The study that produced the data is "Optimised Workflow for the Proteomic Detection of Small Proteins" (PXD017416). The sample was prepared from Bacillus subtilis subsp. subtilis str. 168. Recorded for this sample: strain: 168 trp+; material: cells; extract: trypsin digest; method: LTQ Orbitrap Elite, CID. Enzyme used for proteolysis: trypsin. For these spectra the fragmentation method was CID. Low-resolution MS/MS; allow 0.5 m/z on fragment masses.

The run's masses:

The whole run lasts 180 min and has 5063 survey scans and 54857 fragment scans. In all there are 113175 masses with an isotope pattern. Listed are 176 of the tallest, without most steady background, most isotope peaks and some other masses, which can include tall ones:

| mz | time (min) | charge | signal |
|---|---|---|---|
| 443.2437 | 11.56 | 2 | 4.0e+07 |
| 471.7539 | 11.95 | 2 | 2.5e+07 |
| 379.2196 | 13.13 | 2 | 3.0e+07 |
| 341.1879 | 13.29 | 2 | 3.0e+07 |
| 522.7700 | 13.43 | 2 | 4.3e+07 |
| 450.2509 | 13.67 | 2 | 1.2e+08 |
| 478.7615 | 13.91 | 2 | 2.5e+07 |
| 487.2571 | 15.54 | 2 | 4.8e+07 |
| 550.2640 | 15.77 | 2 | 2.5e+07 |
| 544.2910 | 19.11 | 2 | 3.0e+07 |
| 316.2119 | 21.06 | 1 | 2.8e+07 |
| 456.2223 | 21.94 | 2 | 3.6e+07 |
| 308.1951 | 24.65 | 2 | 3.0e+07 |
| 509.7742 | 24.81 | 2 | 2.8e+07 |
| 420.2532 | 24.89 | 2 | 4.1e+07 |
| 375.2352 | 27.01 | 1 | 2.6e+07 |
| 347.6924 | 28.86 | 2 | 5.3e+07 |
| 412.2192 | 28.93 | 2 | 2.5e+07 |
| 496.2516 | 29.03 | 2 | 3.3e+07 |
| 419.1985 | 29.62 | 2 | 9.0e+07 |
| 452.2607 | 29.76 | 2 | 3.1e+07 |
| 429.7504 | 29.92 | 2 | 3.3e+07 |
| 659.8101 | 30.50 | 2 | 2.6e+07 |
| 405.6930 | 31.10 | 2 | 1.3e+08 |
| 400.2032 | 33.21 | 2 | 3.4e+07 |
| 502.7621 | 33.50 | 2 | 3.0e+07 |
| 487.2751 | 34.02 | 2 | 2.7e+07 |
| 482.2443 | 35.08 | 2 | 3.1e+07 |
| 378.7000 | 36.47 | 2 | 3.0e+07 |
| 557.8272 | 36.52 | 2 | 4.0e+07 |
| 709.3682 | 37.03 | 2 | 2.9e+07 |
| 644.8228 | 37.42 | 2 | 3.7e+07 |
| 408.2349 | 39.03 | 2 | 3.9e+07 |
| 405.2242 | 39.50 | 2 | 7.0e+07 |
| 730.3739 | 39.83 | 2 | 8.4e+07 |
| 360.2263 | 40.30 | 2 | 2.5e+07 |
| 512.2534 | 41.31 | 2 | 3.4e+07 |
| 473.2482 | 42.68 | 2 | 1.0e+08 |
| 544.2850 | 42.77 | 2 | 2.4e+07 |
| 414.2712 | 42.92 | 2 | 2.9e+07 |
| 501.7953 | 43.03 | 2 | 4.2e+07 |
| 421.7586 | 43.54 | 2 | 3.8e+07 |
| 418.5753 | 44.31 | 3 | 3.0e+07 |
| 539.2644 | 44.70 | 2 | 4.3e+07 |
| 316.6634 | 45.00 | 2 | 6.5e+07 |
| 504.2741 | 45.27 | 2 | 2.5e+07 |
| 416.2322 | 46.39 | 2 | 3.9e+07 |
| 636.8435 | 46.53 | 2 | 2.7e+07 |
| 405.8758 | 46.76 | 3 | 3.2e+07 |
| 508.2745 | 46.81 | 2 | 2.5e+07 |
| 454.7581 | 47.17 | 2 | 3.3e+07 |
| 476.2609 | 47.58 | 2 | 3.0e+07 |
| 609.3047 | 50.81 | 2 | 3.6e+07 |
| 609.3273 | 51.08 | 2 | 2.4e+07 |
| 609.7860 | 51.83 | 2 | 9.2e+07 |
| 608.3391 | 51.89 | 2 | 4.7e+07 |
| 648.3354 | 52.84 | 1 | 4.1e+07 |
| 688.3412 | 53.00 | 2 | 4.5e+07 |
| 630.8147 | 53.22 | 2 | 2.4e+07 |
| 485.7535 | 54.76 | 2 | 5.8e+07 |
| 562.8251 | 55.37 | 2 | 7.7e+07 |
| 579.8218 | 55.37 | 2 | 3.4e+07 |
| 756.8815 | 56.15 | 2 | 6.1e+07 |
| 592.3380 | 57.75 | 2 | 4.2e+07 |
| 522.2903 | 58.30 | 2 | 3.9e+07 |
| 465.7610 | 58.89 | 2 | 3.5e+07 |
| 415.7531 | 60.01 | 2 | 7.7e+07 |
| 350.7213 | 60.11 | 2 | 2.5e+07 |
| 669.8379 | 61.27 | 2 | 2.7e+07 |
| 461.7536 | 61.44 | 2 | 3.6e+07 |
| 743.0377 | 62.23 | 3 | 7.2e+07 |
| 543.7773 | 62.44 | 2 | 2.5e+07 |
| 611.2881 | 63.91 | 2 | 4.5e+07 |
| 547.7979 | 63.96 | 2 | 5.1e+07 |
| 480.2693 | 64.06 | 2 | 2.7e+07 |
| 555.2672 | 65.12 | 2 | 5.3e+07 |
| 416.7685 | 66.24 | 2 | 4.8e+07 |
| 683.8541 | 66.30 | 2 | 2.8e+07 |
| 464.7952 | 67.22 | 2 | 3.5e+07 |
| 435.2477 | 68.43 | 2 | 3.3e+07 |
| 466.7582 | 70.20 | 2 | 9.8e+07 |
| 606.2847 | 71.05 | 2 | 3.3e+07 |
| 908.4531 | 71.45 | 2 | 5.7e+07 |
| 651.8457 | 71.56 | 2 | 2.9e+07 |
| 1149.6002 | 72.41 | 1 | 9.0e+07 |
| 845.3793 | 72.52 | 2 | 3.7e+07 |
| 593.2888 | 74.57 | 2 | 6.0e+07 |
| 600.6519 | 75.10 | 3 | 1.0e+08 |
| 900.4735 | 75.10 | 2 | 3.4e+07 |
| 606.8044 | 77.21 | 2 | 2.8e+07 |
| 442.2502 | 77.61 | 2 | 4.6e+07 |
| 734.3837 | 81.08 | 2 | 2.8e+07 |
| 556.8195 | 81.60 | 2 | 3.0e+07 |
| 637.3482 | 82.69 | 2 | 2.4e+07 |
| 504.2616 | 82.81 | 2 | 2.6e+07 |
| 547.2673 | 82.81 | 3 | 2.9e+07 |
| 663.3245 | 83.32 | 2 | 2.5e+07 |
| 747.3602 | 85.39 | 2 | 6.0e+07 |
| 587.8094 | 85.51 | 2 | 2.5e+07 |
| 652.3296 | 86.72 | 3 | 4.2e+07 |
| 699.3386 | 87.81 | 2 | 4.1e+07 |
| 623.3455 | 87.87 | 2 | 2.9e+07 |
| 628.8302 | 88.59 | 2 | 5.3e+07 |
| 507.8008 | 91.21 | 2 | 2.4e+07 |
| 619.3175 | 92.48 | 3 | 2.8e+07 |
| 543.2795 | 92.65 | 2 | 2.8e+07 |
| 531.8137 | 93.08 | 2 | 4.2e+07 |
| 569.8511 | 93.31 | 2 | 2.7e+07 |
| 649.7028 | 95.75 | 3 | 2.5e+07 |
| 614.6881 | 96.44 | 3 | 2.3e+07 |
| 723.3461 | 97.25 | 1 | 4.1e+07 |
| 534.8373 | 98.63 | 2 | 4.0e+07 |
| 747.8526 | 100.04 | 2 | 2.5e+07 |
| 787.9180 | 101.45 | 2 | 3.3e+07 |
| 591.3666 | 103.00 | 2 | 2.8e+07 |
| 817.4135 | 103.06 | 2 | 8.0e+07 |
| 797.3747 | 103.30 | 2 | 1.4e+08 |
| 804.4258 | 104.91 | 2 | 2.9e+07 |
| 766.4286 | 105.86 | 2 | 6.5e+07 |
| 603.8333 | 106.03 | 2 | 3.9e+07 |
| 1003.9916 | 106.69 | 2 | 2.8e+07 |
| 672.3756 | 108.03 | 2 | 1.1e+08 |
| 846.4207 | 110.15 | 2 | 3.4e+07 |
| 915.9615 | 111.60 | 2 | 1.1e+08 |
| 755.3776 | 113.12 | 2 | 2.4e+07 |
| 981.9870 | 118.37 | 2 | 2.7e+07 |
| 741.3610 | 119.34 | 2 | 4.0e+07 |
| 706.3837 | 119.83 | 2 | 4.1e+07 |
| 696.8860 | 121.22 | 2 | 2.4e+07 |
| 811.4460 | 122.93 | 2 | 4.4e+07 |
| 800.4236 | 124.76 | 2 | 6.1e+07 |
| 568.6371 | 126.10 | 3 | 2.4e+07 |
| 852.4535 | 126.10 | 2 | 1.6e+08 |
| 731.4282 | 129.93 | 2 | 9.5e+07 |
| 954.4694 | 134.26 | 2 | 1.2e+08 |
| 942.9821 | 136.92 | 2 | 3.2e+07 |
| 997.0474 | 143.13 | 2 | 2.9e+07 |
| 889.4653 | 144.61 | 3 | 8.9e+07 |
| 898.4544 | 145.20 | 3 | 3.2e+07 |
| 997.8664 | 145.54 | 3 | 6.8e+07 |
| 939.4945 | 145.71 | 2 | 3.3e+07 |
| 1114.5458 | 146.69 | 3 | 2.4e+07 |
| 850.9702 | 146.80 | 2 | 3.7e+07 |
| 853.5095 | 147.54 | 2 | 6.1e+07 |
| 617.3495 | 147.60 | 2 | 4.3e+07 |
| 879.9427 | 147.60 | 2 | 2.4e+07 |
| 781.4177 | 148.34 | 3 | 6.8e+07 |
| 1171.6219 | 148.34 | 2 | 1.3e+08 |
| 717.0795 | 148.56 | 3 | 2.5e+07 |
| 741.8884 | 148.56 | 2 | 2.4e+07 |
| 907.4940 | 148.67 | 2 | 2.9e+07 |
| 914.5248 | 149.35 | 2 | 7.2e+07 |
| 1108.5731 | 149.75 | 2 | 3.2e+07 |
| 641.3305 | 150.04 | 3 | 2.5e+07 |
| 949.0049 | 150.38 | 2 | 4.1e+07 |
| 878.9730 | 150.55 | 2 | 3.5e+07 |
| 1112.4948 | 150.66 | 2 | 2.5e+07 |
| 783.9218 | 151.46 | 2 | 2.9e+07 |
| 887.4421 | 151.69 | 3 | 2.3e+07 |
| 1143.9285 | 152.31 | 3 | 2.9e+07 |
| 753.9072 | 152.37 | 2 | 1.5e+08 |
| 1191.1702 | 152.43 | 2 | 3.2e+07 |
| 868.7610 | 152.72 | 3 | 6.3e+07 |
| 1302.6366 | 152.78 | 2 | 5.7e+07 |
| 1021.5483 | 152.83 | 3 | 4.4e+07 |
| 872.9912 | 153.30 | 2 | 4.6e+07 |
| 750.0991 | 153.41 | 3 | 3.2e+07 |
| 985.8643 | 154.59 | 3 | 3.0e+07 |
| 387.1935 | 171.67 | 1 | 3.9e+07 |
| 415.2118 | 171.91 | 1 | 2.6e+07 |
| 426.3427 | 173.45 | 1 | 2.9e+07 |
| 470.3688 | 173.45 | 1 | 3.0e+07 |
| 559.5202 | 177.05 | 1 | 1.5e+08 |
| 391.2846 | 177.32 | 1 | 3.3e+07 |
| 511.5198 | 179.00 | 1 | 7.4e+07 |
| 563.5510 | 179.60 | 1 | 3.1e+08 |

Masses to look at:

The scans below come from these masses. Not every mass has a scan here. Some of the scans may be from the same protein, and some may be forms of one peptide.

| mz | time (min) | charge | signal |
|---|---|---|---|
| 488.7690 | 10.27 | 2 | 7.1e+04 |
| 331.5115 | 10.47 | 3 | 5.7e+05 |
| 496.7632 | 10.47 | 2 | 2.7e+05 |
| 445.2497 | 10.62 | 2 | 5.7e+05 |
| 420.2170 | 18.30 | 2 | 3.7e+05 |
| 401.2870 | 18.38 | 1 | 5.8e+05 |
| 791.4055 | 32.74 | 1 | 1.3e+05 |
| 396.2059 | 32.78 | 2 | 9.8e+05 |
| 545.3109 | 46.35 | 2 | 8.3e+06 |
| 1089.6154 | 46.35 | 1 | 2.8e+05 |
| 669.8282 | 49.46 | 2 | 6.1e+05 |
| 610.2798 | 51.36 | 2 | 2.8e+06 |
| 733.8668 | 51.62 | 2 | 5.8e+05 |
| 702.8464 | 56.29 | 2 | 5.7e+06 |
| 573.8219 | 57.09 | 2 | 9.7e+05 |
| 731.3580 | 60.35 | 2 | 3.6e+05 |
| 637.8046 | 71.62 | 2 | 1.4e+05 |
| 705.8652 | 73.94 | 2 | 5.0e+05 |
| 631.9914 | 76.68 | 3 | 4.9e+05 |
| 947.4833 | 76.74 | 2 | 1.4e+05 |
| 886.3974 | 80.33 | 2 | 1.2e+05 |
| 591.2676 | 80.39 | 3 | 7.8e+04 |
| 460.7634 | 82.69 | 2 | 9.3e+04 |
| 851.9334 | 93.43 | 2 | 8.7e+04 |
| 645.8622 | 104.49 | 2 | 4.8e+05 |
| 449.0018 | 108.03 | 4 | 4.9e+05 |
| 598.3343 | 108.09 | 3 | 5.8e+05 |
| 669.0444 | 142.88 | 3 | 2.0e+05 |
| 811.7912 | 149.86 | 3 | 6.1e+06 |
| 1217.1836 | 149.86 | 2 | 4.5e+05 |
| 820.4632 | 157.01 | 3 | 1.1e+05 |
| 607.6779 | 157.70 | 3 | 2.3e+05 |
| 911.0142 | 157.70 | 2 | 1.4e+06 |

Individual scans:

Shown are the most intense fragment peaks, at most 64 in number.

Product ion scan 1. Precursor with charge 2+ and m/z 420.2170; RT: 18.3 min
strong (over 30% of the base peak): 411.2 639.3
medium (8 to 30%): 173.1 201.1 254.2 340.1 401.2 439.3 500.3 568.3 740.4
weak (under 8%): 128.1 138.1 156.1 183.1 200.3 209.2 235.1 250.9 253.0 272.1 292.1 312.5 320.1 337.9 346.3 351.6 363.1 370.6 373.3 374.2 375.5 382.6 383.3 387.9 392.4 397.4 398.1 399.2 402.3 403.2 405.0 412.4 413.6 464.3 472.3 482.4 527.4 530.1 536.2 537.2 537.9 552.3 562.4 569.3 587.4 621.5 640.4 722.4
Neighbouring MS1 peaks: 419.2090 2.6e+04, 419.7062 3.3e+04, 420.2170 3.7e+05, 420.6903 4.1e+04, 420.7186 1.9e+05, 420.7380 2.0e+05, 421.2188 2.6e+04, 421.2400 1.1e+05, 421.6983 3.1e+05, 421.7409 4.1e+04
Best match: VTAEVSPH
ID confidence: very strong, 99%
Identified fragments: 156.1 -> y1, 173.1 -> a2, 183.1 -> b2-H2O, 201.1 -> b2, 253.0 -> y2, 254.2 -> b3-H2O, 320.1 -> y6²⁺, 340.1 -> y3, 370.6 -> y7²⁺, 373.3 -> a4, 401.2 -> b4, 411.2 -> prec-H2O²⁺, 439.3 -> y4, 472.3 -> a5, 482.4 -> b5-H2O, 500.3 -> b5, 568.3 -> y5, 639.3 -> y6, 640.4 -> y6 isotope, 740.4 -> y7

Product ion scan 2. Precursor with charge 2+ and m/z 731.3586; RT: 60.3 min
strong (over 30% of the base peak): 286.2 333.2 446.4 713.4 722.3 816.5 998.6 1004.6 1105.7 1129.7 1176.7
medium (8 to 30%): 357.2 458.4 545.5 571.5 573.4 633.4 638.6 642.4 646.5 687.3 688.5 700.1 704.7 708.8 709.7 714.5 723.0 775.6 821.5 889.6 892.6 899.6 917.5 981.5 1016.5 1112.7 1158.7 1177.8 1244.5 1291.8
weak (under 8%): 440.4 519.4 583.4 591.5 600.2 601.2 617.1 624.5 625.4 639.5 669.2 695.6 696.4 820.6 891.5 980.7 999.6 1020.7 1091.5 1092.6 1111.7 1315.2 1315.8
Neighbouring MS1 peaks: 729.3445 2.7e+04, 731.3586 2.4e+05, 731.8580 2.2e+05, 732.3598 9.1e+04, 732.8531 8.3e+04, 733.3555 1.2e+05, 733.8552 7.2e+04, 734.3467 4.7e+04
Best match: [Carbamidomethyl]-LDATDNETVIDAK
ID confidence: strong, 90%
Identified fragments: 286.2 -> b2, 333.2 -> y3, 357.2 -> b3, 440.4 -> b4-H2O, 446.4 -> y4, 458.4 -> b4, 545.5 -> y5, 573.4 -> b5, 646.5 -> y6, 687.3 -> b6, 722.3 -> prec-H2O²⁺, 775.6 -> y7, 816.5 -> b7, 889.6 -> y8, 899.6 -> b8-H2O, 917.5 -> b8, 998.6 -> b9-H2O, 1004.6 -> y9, 1016.5 -> b9, 1105.7 -> y10, 1111.7 -> b10-H2O, 1112.7 -> b10-NH3, 1129.7 -> b10, 1158.7 -> y11-H2O, 1176.7 -> y11, 1177.8 -> y11 isotope, 1291.8 -> y12, 1315.8 -> b12

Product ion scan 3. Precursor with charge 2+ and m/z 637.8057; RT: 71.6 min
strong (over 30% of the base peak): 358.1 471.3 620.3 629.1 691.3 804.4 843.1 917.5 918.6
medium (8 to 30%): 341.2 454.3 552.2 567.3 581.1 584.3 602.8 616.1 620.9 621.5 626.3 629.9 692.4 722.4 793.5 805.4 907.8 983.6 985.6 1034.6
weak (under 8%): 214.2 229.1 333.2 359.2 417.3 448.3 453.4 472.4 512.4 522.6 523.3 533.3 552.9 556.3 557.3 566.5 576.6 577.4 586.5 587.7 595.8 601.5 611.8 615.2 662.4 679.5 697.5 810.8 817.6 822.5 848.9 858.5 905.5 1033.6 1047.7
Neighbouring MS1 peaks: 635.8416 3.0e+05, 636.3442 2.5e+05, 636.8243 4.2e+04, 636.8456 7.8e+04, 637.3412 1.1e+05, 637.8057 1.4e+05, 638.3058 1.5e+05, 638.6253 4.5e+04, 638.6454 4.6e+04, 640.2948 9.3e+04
Best match: NGWILNEN[Deamidated]GEK
ID confidence: strong, 95%
Identified fragments: 333.2 -> y3, 341.2 -> b3-NH3, 358.1 -> b3, 359.2 -> b3 isotope, 448.3 -> y4, 454.3 -> b4-NH3, 471.3 -> b4, 472.4 -> b4 isotope, 552.2 -> y9²⁺, 556.3 -> a5, 566.5 -> b5-H2O, 567.3 -> b5-NH3, 581.1 -> y10²⁺, 584.3 -> b5, 629.1 -> prec-H2O²⁺, 691.3 -> y6, 692.4 -> y6 isotope, 804.4 -> y7, 805.4 -> y7 isotope, 917.5 -> y8, 918.6 -> y8 isotope

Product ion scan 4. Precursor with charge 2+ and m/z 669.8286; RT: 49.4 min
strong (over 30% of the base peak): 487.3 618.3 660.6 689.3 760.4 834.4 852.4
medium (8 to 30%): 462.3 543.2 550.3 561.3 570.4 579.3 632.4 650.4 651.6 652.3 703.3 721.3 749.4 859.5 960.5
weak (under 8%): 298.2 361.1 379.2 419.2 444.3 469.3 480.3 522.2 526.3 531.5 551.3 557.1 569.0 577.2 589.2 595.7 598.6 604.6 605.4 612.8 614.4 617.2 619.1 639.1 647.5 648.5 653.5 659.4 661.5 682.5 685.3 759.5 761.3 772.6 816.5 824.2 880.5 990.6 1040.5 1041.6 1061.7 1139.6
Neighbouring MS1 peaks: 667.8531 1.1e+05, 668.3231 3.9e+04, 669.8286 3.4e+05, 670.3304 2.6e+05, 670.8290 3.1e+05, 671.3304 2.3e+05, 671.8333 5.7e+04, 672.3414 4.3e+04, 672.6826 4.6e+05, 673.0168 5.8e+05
Best match: GGYTTVAAMPNTR
ID confidence: very strong, 99%
Identified fragments: 361.1 -> b4-H2O, 379.2 -> b4, 462.3 -> b5-H2O, 469.3 -> y4-H2O, 480.3 -> b5, 487.3 -> y4, 531.5 -> y10²⁺, 561.3 -> b6-H2O, 579.3 -> b6, 612.8 -> y11²⁺, 618.3 -> y5, 632.4 -> y12-H2O²⁺ or b7-H2O, 650.4 -> b7, 660.6 -> prec-H2O²⁺, 689.3 -> y6, 703.3 -> b8-H2O, 721.3 -> b8, 760.4 -> y7, 761.3 -> y7 isotope, 834.4 -> b9-H2O, 852.4 -> b9, 859.5 -> y8, 960.5 -> y9, 1061.7 -> y10

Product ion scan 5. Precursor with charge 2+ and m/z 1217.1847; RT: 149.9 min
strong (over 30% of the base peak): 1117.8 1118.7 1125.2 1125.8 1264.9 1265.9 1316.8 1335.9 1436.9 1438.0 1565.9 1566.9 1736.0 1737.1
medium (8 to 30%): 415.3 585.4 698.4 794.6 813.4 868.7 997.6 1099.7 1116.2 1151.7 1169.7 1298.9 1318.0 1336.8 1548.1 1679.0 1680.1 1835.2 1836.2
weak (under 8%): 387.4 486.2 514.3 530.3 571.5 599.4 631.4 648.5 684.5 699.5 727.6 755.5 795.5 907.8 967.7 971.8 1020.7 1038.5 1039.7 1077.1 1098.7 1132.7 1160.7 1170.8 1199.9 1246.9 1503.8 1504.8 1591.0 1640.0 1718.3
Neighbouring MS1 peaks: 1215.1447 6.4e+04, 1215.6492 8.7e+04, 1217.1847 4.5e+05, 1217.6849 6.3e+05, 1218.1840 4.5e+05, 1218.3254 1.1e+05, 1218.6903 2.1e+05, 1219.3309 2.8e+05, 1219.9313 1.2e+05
Best match: LAPFGIVGLETAFPLLYTHFVK
ID confidence: very strong, 99%
Identified fragments: 486.2 -> b5, 530.3 -> y4, 571.5 -> a6, 599.4 -> b6, 631.4 -> y5, 698.4 -> b7, 699.5 -> b7 isotope, 727.6 -> a8, 755.5 -> b8, 794.6 -> y6, 795.5 -> y6 isotope, 868.7 -> b9 or y15²⁺, 907.8 -> y7, 997.6 -> b10, 1020.7 -> y8, 1098.7 -> b11, 1099.7 -> y9-H2O, 1116.2 -> y20-H2O²⁺, 1117.8 -> y9, 1118.7 -> y9 isotope, 1125.2 -> y20²⁺, 1151.7 -> b12-H2O, 1160.7 -> y21²⁺, 1169.7 -> b12, 1170.8 -> b12 isotope, 1246.9 -> y10-H2O, 1264.9 -> y10, 1265.9 -> y10 isotope, 1298.9 -> b13-H2O, 1316.8 -> b13, 1318.0 -> b13 isotope, 1335.9 -> y11, 1336.8 -> y11 isotope, 1436.9 -> y12, 1438.0 -> y12 isotope, 1565.9 -> y13, 1566.9 -> y13 isotope, 1640.0 -> b16, 1679.0 -> y14, 1680.1 -> y14 isotope, 1736.0 -> y15, 1737.1 -> y15 isotope, 1835.2 -> y16, 1836.2 -> y16 isotope

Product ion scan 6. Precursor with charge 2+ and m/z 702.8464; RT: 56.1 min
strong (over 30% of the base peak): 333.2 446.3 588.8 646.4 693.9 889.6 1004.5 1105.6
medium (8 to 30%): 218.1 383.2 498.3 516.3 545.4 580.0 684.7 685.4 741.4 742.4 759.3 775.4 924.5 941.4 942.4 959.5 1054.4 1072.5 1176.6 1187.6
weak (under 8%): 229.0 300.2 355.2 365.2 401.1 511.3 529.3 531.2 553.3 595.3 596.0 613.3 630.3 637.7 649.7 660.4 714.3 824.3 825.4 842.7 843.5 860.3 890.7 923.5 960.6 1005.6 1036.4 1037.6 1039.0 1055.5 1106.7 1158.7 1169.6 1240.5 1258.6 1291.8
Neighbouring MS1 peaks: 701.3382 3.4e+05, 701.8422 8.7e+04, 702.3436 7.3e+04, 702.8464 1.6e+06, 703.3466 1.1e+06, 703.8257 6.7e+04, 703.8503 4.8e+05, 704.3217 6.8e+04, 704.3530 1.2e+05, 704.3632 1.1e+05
Compared with scan 2, this peptide measures about 57.02 Da lighter. Recurring here: that scan's y5, y6, y7, y8, y9, y10, y11 and y12. Moved by the same mass: that scan's b2 to 229.0, b3 to 300.2, b4 to 401.1, b5 to 516.3, b6 to 630.3.
Best match: LDATDNETVIDAK
ID confidence: very strong, 99%
Identified fragments: 218.1 -> y2, 229.0 -> b2, 300.2 -> b3, 333.2 -> y3, 383.2 -> b4-H2O, 401.1 -> b4, 446.3 -> y4, 498.3 -> b5-H2O, 516.3 -> b5, 545.4 -> y5, 553.3 -> y10²⁺, 580.0 -> y11-H2O²⁺, 588.8 -> y11²⁺, 613.3 -> b6-NH3, 630.3 -> b6, 646.4 -> y6, 693.9 -> prec-H2O²⁺, 741.4 -> b7-H2O, 742.4 -> b7-NH3, 759.3 -> b7, 775.4 -> y7, 860.3 -> b8, 889.6 -> y8, 890.7 -> y8 isotope, 941.4 -> b9-H2O, 959.5 -> b9, 960.6 -> b9 isotope, 1004.5 -> y9, 1005.6 -> y9 isotope, 1054.4 -> b10-H2O, 1072.5 -> b10, 1105.6 -> y10, 1106.7 -> y10 isotope, 1158.7 -> y11-H2O, 1169.6 -> b11-H2O, 1176.6 -> y11, 1187.6 -> b11, 1240.5 -> b12-H2O, 1258.6 -> b12, 1291.8 -> y12

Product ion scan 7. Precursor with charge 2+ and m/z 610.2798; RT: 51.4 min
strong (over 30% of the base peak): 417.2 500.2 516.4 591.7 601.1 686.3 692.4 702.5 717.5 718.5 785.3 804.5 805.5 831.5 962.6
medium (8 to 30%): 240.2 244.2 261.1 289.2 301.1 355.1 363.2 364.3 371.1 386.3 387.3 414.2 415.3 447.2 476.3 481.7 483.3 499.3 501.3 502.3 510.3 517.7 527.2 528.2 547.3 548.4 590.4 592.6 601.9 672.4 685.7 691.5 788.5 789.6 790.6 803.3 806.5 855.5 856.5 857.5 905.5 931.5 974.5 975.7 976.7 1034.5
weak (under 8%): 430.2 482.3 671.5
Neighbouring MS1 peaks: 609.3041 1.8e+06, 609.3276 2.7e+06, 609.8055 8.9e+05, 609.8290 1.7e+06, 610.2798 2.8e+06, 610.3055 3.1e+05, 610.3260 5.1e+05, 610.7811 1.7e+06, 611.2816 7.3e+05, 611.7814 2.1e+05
Best match: EQMEWVQNR
ID confidence: very strong, 99%
Identified fragments: 240.2 -> b2-H2O, 289.2 -> y2, 417.2 -> y3, 499.3 -> y4-NH3, 500.2 -> b4-H2O, 516.4 -> y4, 601.1 -> prec-H2O²⁺, 686.3 -> b5-H2O, 702.5 -> y5, 803.3 -> b6, 831.5 -> y6, 931.5 -> b7, 962.6 -> y7

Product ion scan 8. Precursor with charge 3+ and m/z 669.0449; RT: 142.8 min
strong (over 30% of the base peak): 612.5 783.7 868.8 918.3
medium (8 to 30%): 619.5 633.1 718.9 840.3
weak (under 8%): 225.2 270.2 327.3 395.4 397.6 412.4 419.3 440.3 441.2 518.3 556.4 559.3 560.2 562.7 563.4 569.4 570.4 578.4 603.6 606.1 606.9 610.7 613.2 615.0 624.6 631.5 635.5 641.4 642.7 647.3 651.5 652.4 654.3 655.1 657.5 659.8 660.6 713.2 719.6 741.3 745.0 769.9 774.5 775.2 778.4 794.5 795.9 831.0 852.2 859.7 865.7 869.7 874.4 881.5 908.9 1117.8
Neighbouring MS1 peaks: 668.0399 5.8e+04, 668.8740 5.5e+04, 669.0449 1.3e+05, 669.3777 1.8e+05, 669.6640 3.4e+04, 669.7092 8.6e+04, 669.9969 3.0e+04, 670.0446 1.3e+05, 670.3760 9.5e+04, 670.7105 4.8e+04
Relative to scan 5, this peptide measures about 428.24 Da lighter. The peaks in common include that scan's y6. Shifted by that mass: that scan's b7 to 270.2 (b3 here), b8 to 327.3 (b4 here), b10 to 569.4 (b6 here).
Best match: GIVGLETAFPLLYTHFVK
ID confidence: very strong, 99%
Identified fragments: 270.2 -> b3, 327.3 -> b4, 440.3 -> b5, 559.3 -> y9²⁺, 569.4 -> b6, 612.5 -> y16³⁺, 633.1 -> y10²⁺, 652.4 -> b7-H2O, 718.9 -> y12²⁺, 783.7 -> y13²⁺, 794.5 -> y6, 840.3 -> y14²⁺, 868.8 -> y15²⁺, 918.3 -> y16²⁺

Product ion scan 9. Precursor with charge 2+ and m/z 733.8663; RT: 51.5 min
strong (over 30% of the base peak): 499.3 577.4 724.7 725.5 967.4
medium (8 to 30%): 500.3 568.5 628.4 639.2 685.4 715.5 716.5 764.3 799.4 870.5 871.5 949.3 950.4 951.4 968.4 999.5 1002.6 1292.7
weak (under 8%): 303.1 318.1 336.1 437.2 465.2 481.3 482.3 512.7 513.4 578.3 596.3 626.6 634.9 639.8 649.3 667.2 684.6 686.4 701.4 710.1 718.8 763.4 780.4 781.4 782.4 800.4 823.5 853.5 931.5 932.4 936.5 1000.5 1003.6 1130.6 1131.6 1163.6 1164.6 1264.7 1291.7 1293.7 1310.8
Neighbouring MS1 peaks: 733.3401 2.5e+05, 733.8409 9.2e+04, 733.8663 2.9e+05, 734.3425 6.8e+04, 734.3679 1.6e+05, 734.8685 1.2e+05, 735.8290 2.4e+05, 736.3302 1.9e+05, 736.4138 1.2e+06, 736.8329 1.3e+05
Best match: unidentified

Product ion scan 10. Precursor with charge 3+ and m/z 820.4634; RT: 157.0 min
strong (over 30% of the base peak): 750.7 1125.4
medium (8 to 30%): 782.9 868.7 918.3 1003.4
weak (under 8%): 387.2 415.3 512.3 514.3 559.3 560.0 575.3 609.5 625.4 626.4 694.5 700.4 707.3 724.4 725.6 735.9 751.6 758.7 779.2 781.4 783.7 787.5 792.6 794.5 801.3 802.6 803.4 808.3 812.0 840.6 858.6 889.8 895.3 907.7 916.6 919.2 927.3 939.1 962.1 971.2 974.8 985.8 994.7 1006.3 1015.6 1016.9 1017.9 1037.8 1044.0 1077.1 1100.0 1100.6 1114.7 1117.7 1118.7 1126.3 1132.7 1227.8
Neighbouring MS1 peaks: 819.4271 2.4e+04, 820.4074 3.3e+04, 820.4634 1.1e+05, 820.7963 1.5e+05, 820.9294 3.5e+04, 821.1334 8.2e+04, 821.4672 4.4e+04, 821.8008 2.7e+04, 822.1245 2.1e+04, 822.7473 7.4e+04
Best match: [Delta:H(2)C(2)]-LAPFGIVGLETAFPLLYTHFVK
ID confidence: weak, 40%
Could also be: something else, weak, 60%
Identified fragments: 625.4 -> b6, 626.4 -> b6 isotope, 750.7 -> y20³⁺, 782.9 -> y13²⁺, 868.7 -> y15²⁺, 918.3 -> y16²⁺, 974.8 -> y17²⁺, 1003.4 -> y18²⁺, 1100.6 -> y9-NH3, 1117.7 -> y9, 1118.7 -> y9 isotope, 1125.4 -> y20²⁺

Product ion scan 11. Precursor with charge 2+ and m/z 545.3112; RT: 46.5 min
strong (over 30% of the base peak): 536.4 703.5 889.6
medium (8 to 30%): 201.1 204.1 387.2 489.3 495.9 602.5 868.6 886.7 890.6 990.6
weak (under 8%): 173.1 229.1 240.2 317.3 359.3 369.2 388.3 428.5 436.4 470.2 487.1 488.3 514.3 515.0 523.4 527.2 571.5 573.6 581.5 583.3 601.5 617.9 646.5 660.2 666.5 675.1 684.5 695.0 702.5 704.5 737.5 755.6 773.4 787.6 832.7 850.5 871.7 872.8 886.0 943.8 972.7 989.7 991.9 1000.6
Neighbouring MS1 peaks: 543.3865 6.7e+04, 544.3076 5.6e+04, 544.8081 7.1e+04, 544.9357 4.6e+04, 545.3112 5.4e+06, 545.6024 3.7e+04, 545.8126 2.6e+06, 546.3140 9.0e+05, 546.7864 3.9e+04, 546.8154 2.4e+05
Best match: VTGETITAIGK
ID confidence: very strong, 99%
Identified fragments: 173.1 -> a2, 201.1 -> b2, 204.1 -> y2, 317.3 -> y3, 359.3 -> a4, 387.2 -> b4, 436.4 -> y9-H2O²⁺, 470.2 -> b5-H2O, 488.3 -> b5, 489.3 -> y5, 495.9 -> y10²⁺, 536.4 -> prec-H2O²⁺, 583.3 -> b6-H2O, 601.5 -> b6, 602.5 -> y6, 684.5 -> b7-H2O, 702.5 -> b7, 703.5 -> y7, 704.5 -> y7 isotope, 755.6 -> b8-H2O, 773.4 -> b8, 832.7 -> y8, 868.6 -> b9-H2O, 871.7 -> y9-H2O, 872.8 -> y9-H2O isotope, 886.7 -> b9, 889.6 -> y9, 890.6 -> y9 isotope, 972.7 -> y10-H2O, 990.6 -> y10

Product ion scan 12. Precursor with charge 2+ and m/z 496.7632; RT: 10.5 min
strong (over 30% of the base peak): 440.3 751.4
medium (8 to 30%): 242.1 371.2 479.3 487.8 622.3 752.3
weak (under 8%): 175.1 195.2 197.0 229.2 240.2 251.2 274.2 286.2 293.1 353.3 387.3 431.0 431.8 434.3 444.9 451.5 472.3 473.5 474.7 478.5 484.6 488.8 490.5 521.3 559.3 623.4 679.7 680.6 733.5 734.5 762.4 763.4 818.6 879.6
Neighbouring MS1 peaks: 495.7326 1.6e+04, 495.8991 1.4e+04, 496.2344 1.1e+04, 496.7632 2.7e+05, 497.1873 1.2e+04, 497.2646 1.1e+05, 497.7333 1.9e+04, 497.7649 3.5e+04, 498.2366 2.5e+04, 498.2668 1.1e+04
Best match: IKETSC[Carbamidomethyl]VR
ID confidence: very strong, 99%
Identified fragments: 242.1 -> b2, 371.2 -> b3, 434.3 -> y3, 440.3 -> y7²⁺, 487.8 -> prec-H2O²⁺, 521.3 -> y4, 622.3 -> y5, 623.4 -> y5 isotope, 733.5 -> y6-H2O, 734.5 -> y6-H2O isotope, 751.4 -> y6, 752.3 -> y6 isotope

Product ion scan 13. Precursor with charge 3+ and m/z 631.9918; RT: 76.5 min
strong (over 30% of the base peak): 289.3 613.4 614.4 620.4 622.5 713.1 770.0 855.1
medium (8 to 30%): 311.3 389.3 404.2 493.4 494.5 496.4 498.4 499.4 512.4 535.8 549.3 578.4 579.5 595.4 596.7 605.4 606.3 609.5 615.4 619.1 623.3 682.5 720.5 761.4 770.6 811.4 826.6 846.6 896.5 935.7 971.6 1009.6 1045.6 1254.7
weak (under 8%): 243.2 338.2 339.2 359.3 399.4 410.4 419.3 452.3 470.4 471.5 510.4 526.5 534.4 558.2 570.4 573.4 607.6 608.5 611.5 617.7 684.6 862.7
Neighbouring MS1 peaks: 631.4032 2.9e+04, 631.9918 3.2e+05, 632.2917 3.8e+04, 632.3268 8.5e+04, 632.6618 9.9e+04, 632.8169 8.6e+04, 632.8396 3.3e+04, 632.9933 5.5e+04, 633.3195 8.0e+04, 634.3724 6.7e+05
Best match: ANGLNGIPSVC[Carbamidomethyl]ESVHIAR
ID confidence: very strong, 99%
Identified fragments: 243.2 -> b3, 338.2 -> b4-H2O, 339.2 -> b4-NH3, 359.3 -> y3, 419.3 -> y11³⁺, 452.3 -> b5-H2O, 470.4 -> b5, 496.4 -> y4, 499.4 -> a6, 510.4 -> b6-NH3, 535.8 -> y9²⁺, 578.4 -> y5-NH3, 579.5 -> y10²⁺, 595.4 -> y5, 619.1 -> y11-H2O²⁺, 622.5 -> b7-H2O, 623.3 -> b7-H2O isotope, 682.5 -> y6, 684.6 -> y12²⁺, 713.1 -> y13²⁺, 720.5 -> b8-NH3, 770.0 -> y14²⁺, 811.4 -> y7, 826.6 -> y15²⁺, 855.1 -> y16²⁺, 971.6 -> y8, 1254.7 -> y11

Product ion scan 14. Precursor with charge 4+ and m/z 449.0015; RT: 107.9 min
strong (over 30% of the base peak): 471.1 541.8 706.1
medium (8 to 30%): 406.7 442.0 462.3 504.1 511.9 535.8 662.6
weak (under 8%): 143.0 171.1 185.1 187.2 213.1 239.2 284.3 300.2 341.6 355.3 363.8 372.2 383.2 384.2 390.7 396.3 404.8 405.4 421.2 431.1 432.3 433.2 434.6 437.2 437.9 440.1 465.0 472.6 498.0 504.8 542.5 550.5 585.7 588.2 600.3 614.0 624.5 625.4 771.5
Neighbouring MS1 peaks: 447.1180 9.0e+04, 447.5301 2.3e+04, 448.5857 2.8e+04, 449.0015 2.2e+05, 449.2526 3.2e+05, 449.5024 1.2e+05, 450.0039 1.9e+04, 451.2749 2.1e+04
Best match: GLLVSPGFVDLHVHFR
ID confidence: very strong, 99%
Identified fragments: 143.0 -> a2, 171.1 -> b2, 284.3 -> b3, 383.2 -> b4, 384.2 -> b4 isotope, 390.7 -> y9³⁺, 404.8 -> y6²⁺, 442.0 -> y11³⁺, 462.3 -> y7²⁺, 471.1 -> y12³⁺, 504.1 -> y13³⁺, 511.9 -> y8²⁺, 535.8 -> y14-H2O³⁺, 541.8 -> y14³⁺, 585.7 -> y9²⁺, 614.0 -> y10²⁺, 624.5 -> b7, 625.4 -> b7 isotope, 662.6 -> y11²⁺, 706.1 -> y12²⁺

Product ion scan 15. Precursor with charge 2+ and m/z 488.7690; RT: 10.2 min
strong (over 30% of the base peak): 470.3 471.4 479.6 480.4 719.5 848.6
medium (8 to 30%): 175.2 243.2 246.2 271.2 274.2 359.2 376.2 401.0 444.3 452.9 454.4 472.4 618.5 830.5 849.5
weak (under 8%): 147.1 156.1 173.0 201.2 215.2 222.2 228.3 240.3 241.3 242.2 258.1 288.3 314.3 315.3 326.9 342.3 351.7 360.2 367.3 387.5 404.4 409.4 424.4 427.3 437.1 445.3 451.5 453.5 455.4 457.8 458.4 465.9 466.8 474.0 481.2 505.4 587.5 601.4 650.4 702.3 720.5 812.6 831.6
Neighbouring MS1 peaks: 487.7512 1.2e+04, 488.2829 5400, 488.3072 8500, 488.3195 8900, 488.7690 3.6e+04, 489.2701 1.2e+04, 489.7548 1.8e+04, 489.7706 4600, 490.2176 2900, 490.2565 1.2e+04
Best match: KETIETGAK
ID confidence: very strong, 99%
Identified fragments: 147.1 -> y1, 240.3 -> b2-H2O, 241.3 -> b2-NH3, 342.3 -> b3-NH3, 359.2 -> b3, 360.2 -> b3 isotope, 376.2 -> y4, 454.4 -> b4-H2O, 472.4 -> b4, 479.6 -> prec-H2O²⁺, 505.4 -> y5, 618.5 -> y6, 719.5 -> y7, 720.5 -> y7 isotope, 830.5 -> b8, 848.6 -> y8, 849.5 -> y8 isotope

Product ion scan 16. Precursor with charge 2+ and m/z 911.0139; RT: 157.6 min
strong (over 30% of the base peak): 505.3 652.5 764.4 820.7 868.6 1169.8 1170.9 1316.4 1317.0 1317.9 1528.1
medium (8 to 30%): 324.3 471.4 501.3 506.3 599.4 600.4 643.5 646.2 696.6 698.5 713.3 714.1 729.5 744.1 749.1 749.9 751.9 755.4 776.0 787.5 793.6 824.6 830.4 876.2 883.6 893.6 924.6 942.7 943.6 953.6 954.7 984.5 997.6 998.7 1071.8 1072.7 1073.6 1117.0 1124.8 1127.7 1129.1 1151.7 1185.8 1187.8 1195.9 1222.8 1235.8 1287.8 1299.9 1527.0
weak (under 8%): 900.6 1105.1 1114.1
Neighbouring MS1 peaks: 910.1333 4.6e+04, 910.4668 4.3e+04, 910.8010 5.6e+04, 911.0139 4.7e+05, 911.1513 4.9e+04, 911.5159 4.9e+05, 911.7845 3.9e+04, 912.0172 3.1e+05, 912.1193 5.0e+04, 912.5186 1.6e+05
Against scan 5, the neutral mass is about 612.34 Da lighter. Recurring here: scan 5's b6, b7, b10 and b12. Moved by the same mass: that scan's y9 to 505.3 (y4 here), y10 to 652.5 (y5 here), y12 to 824.6 (y7 here), y13 to 953.6 (y8 here), y16 to 1222.8 (y11 here).
Best match: LAPFGIVGLETAFPLLY
ID confidence: very strong, 99%
Identified fragments: 505.3 -> y4, 506.3 -> y4 isotope, 599.4 -> b6, 652.5 -> y5, 698.5 -> b7, 824.6 -> y7, 868.6 -> b9, 953.6 -> y8, 997.6 -> b10, 998.7 -> b10 isotope, 1151.7 -> b12-H2O, 1169.8 -> b12, 1170.9 -> b12 isotope, 1222.8 -> y11, 1527.0 -> b15

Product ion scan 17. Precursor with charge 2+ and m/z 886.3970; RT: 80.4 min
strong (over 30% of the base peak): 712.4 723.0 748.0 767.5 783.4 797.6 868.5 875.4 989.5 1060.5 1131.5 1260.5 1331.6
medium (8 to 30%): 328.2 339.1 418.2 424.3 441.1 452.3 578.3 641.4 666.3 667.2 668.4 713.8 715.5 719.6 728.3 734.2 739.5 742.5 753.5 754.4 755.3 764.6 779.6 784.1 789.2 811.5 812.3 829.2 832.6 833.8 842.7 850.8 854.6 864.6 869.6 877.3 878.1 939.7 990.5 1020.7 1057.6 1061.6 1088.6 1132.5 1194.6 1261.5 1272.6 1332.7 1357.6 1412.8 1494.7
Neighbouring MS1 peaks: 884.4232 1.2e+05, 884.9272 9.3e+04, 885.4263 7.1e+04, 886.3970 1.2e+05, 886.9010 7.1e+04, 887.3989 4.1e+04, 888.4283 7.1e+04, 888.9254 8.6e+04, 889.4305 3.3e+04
Best match: DVLLAEAANC[Carbamidomethyl]HYHVC[Carbamidomethyl]
ID confidence: very strong, 99%
Identified fragments: 328.2 -> b3, 578.3 -> y4, 641.4 -> b6, 666.3 -> y11²⁺, 712.4 -> b7, 715.5 -> y5, 723.0 -> y12²⁺, 748.0 -> b13²⁺, 779.6 -> y13²⁺, 783.4 -> b8, 797.6 -> b14²⁺, 829.2 -> y14²⁺, 875.4 -> y6, 989.5 -> y7, 990.5 -> y7 isotope, 1057.6 -> b10, 1060.5 -> y8, 1061.6 -> y8 isotope, 1131.5 -> y9, 1132.5 -> y9 isotope, 1194.6 -> b11, 1260.5 -> y10, 1261.5 -> y10 isotope, 1331.6 -> y11, 1332.7 -> y11 isotope, 1357.6 -> b12, 1494.7 -> b13

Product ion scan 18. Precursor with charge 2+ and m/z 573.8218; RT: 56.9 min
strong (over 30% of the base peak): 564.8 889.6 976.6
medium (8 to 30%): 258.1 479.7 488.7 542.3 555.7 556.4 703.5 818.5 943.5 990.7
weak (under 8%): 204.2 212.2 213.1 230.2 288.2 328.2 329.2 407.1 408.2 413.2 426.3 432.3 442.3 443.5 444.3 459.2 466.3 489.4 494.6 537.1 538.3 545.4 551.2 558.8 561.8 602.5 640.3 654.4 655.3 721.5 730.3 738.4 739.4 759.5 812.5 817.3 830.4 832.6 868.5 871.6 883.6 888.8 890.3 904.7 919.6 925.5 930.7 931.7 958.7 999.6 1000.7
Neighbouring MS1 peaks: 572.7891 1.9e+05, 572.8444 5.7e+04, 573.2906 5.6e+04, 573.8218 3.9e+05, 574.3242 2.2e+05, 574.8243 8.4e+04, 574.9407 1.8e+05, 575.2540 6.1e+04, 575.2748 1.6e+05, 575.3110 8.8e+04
Relative to scan 11, the neutral mass is about 57.02 Da heavier. The peaks in common include scan 11's y2, y5, y6, y7, y8, y9 and y10. Shifted by that mass: that scan's b2 to 258.1, b4 to 444.3, b5 to 545.4, b7 to 759.5, b8 to 830.4.
Best match: [Carbamidomethyl]-VTGETITAIGK
ID confidence: moderate, 80%
Could also be: something else, very weak, 20%
Identified fragments: 204.2 -> y2, 230.2 -> a2, 258.1 -> b2, 426.3 -> b4-H2O, 444.3 -> b4, 489.4 -> y5, 545.4 -> b5, 564.8 -> prec-H2O²⁺, 602.5 -> y6, 640.3 -> b6-H2O, 703.5 -> y7, 759.5 -> b7, 812.5 -> b8-H2O, 830.4 -> b8, 832.6 -> y8, 871.6 -> y9-H2O, 889.6 -> y9, 925.5 -> b9-H2O, 943.5 -> b9, 990.7 -> y10, 1000.7 -> b10

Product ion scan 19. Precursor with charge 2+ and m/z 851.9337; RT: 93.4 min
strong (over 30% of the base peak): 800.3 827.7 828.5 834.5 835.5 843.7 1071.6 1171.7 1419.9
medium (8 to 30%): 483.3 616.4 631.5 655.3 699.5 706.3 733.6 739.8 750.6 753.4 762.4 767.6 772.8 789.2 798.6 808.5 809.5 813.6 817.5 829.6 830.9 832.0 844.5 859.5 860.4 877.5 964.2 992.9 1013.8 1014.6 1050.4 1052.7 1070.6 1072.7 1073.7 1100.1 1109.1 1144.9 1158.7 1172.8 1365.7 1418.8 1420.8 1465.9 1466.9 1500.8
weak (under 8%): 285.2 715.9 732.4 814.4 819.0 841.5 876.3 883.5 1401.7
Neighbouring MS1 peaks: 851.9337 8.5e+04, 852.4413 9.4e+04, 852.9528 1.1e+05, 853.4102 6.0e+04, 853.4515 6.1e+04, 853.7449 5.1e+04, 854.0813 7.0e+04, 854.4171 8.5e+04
Best match: NGISC[Carbamidomethyl]TGWPVATIAAGK
ID confidence: strong, 90%
Identified fragments: 285.2 -> b3, 616.4 -> b6-NH3, 631.5 -> y7, 827.7 -> y9, 859.5 -> b8-NH3, 876.3 -> b8, 1013.8 -> y10, 1052.7 -> y11-H2O, 1070.6 -> y11, 1171.7 -> y12, 1172.8 -> y12 isotope, 1401.7 -> y14-NH3, 1418.8 -> y14

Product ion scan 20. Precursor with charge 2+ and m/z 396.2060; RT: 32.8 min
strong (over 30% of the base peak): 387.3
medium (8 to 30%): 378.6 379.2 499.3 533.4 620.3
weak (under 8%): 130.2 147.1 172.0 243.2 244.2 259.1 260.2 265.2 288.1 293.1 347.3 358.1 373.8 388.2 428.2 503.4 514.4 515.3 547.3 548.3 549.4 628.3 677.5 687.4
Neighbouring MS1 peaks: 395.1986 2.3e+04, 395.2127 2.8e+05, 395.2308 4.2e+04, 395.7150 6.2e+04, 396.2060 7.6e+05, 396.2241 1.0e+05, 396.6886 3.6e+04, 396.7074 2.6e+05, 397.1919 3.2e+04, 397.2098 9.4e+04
Best match: NGSWSLK
ID confidence: very strong, 99%
Identified fragments: 147.1 -> y1, 172.0 -> b2, 259.1 -> b3, 260.2 -> y2, 347.3 -> y3, 387.3 -> prec-H2O²⁺, 515.3 -> y4-H2O, 533.4 -> y4, 620.3 -> y5, 628.3 -> b6-NH3

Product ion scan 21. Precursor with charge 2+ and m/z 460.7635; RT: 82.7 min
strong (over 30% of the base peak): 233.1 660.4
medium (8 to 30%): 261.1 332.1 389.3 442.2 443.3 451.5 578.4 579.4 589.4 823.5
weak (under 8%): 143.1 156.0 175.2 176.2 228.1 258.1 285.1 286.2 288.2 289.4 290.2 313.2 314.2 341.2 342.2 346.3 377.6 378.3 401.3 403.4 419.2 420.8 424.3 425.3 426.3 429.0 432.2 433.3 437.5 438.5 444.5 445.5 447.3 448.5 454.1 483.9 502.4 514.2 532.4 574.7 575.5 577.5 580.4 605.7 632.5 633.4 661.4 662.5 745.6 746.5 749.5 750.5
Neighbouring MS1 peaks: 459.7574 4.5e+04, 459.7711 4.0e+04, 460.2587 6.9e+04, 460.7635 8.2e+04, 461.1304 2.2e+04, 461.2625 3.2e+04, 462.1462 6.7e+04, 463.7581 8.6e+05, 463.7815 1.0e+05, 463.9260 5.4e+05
Best match: PYASITIR
ID confidence: very strong, 99%
Identified fragments: 175.2 -> y1, 233.1 -> a2, 261.1 -> b2, 288.2 -> y2, 332.1 -> b3, 389.3 -> y3, 401.3 -> b4-H2O, 419.2 -> b4, 502.4 -> y4, 514.2 -> b5-H2O, 532.4 -> b5, 589.4 -> y5, 633.4 -> b6, 660.4 -> y6, 661.4 -> y6 isotope, 746.5 -> b7, 823.5 -> y7

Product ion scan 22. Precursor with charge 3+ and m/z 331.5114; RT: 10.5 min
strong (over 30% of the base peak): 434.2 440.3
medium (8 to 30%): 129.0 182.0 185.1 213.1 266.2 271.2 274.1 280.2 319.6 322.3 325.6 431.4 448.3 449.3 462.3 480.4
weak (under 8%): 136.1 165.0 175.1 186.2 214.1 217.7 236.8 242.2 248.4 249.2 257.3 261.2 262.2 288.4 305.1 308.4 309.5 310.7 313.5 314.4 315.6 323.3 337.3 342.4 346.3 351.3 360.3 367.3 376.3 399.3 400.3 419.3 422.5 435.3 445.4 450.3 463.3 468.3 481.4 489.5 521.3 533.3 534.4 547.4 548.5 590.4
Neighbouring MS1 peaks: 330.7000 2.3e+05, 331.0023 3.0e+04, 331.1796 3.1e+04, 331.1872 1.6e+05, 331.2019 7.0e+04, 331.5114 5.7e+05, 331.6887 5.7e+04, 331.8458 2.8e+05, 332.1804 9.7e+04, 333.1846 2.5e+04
The same neutral mass as scan 12, at another charge and at about the same time. Shared peaks include scan 12's b2, y3, y4 and y7²⁺.
Best match: IKETSC[Carbamidomethyl]VR
ID confidence: very strong, 99%
Identified fragments: 175.1 -> y1, 242.2 -> b2, 271.2 -> b5-H2O²⁺, 274.1 -> y2, 280.2 -> b5²⁺, 325.6 -> prec-H2O³⁺, 431.4 -> y7-H2O²⁺, 434.2 -> y3, 435.3 -> y3 isotope, 440.3 -> y7²⁺, 521.3 -> y4

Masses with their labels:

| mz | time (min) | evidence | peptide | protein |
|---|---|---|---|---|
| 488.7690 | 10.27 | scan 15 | KETIETGAK | pyrC |
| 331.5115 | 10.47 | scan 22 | IKETSC[Carbamidomethyl]VR | pyrC |
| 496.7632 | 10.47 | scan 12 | IKETSC[Carbamidomethyl]VR | pyrC |
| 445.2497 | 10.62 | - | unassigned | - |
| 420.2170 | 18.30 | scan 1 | VTAEVSPH | pyrC |
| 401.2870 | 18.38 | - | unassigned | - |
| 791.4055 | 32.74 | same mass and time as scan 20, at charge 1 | NGSWSLK | pyrC |
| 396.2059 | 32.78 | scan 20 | NGSWSLK | pyrC |
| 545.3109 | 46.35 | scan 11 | VTGETITAIGK | pyrC |
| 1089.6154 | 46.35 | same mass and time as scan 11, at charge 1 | VTGETITAIGK | pyrC |
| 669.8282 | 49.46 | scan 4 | GGYTTVAAMPNTR | pyrC |
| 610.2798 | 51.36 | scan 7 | EQMEWVQNR | pyrC |
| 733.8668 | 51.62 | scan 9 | unassigned | - |
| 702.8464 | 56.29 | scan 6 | LDATDNETVIDAK | pyrC |
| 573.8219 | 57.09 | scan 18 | [Carbamidomethyl]-VTGETITAIGK (uncertain) | pyrC, if the peptide is right |
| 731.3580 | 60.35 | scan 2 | [Carbamidomethyl]-LDATDNETVIDAK | pyrC |
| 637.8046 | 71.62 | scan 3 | NGWILNEN[Deamidated]GEK | pyrC |
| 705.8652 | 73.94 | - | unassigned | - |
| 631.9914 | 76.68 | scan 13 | ANGLNGIPSVC[Carbamidomethyl]ESVHIAR | pyrC |
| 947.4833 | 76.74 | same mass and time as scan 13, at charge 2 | ANGLNGIPSVC[Carbamidomethyl]ESVHIAR | pyrC |
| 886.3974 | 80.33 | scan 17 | DVLLAEAANC[Carbamidomethyl]HYHVC[Carbamidomethyl] | pyrC |
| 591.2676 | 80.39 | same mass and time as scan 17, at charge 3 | DVLLAEAANC[Carbamidomethyl]HYHVC[Carbamidomethyl] | pyrC |
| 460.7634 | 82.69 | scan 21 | PYASITIR | pyrC |
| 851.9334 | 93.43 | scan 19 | NGISC[Carbamidomethyl]TGWPVATIAAGK | pyrC |
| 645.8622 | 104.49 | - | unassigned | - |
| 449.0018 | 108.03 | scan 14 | GLLVSPGFVDLHVHFR | pyrC |
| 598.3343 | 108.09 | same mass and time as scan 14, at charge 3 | GLLVSPGFVDLHVHFR | pyrC |
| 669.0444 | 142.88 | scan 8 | GIVGLETAFPLLYTHFVK | pyrC |
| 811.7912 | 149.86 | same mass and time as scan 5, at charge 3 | LAPFGIVGLETAFPLLYTHFVK | pyrC |
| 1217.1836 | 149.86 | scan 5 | LAPFGIVGLETAFPLLYTHFVK | pyrC |
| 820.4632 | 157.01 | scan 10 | [Delta:H(2)C(2)]-LAPFGIVGLETAFPLLYTHFVK (only a guess) | pyrC, if the peptide is right |
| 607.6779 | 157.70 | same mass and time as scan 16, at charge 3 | LAPFGIVGLETAFPLLY | pyrC |
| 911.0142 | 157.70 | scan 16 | LAPFGIVGLETAFPLLY | pyrC |

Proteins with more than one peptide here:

- Scans 1, 2, 3, 4, 5, 6, 7, 8, 11, 12, 13, 14, 15, 16, 17, 19, 20, 21 and 22: 17 peptides of Dihydroorotase (pyrC, P25995). These scans cover residues 7-17, 24-63, 70-78, 83-95, 102-118, 121-128, 198-230, 251-258, 319-347 and 402-418 of its 428 residues. Scans 10 and 18 may belong here too.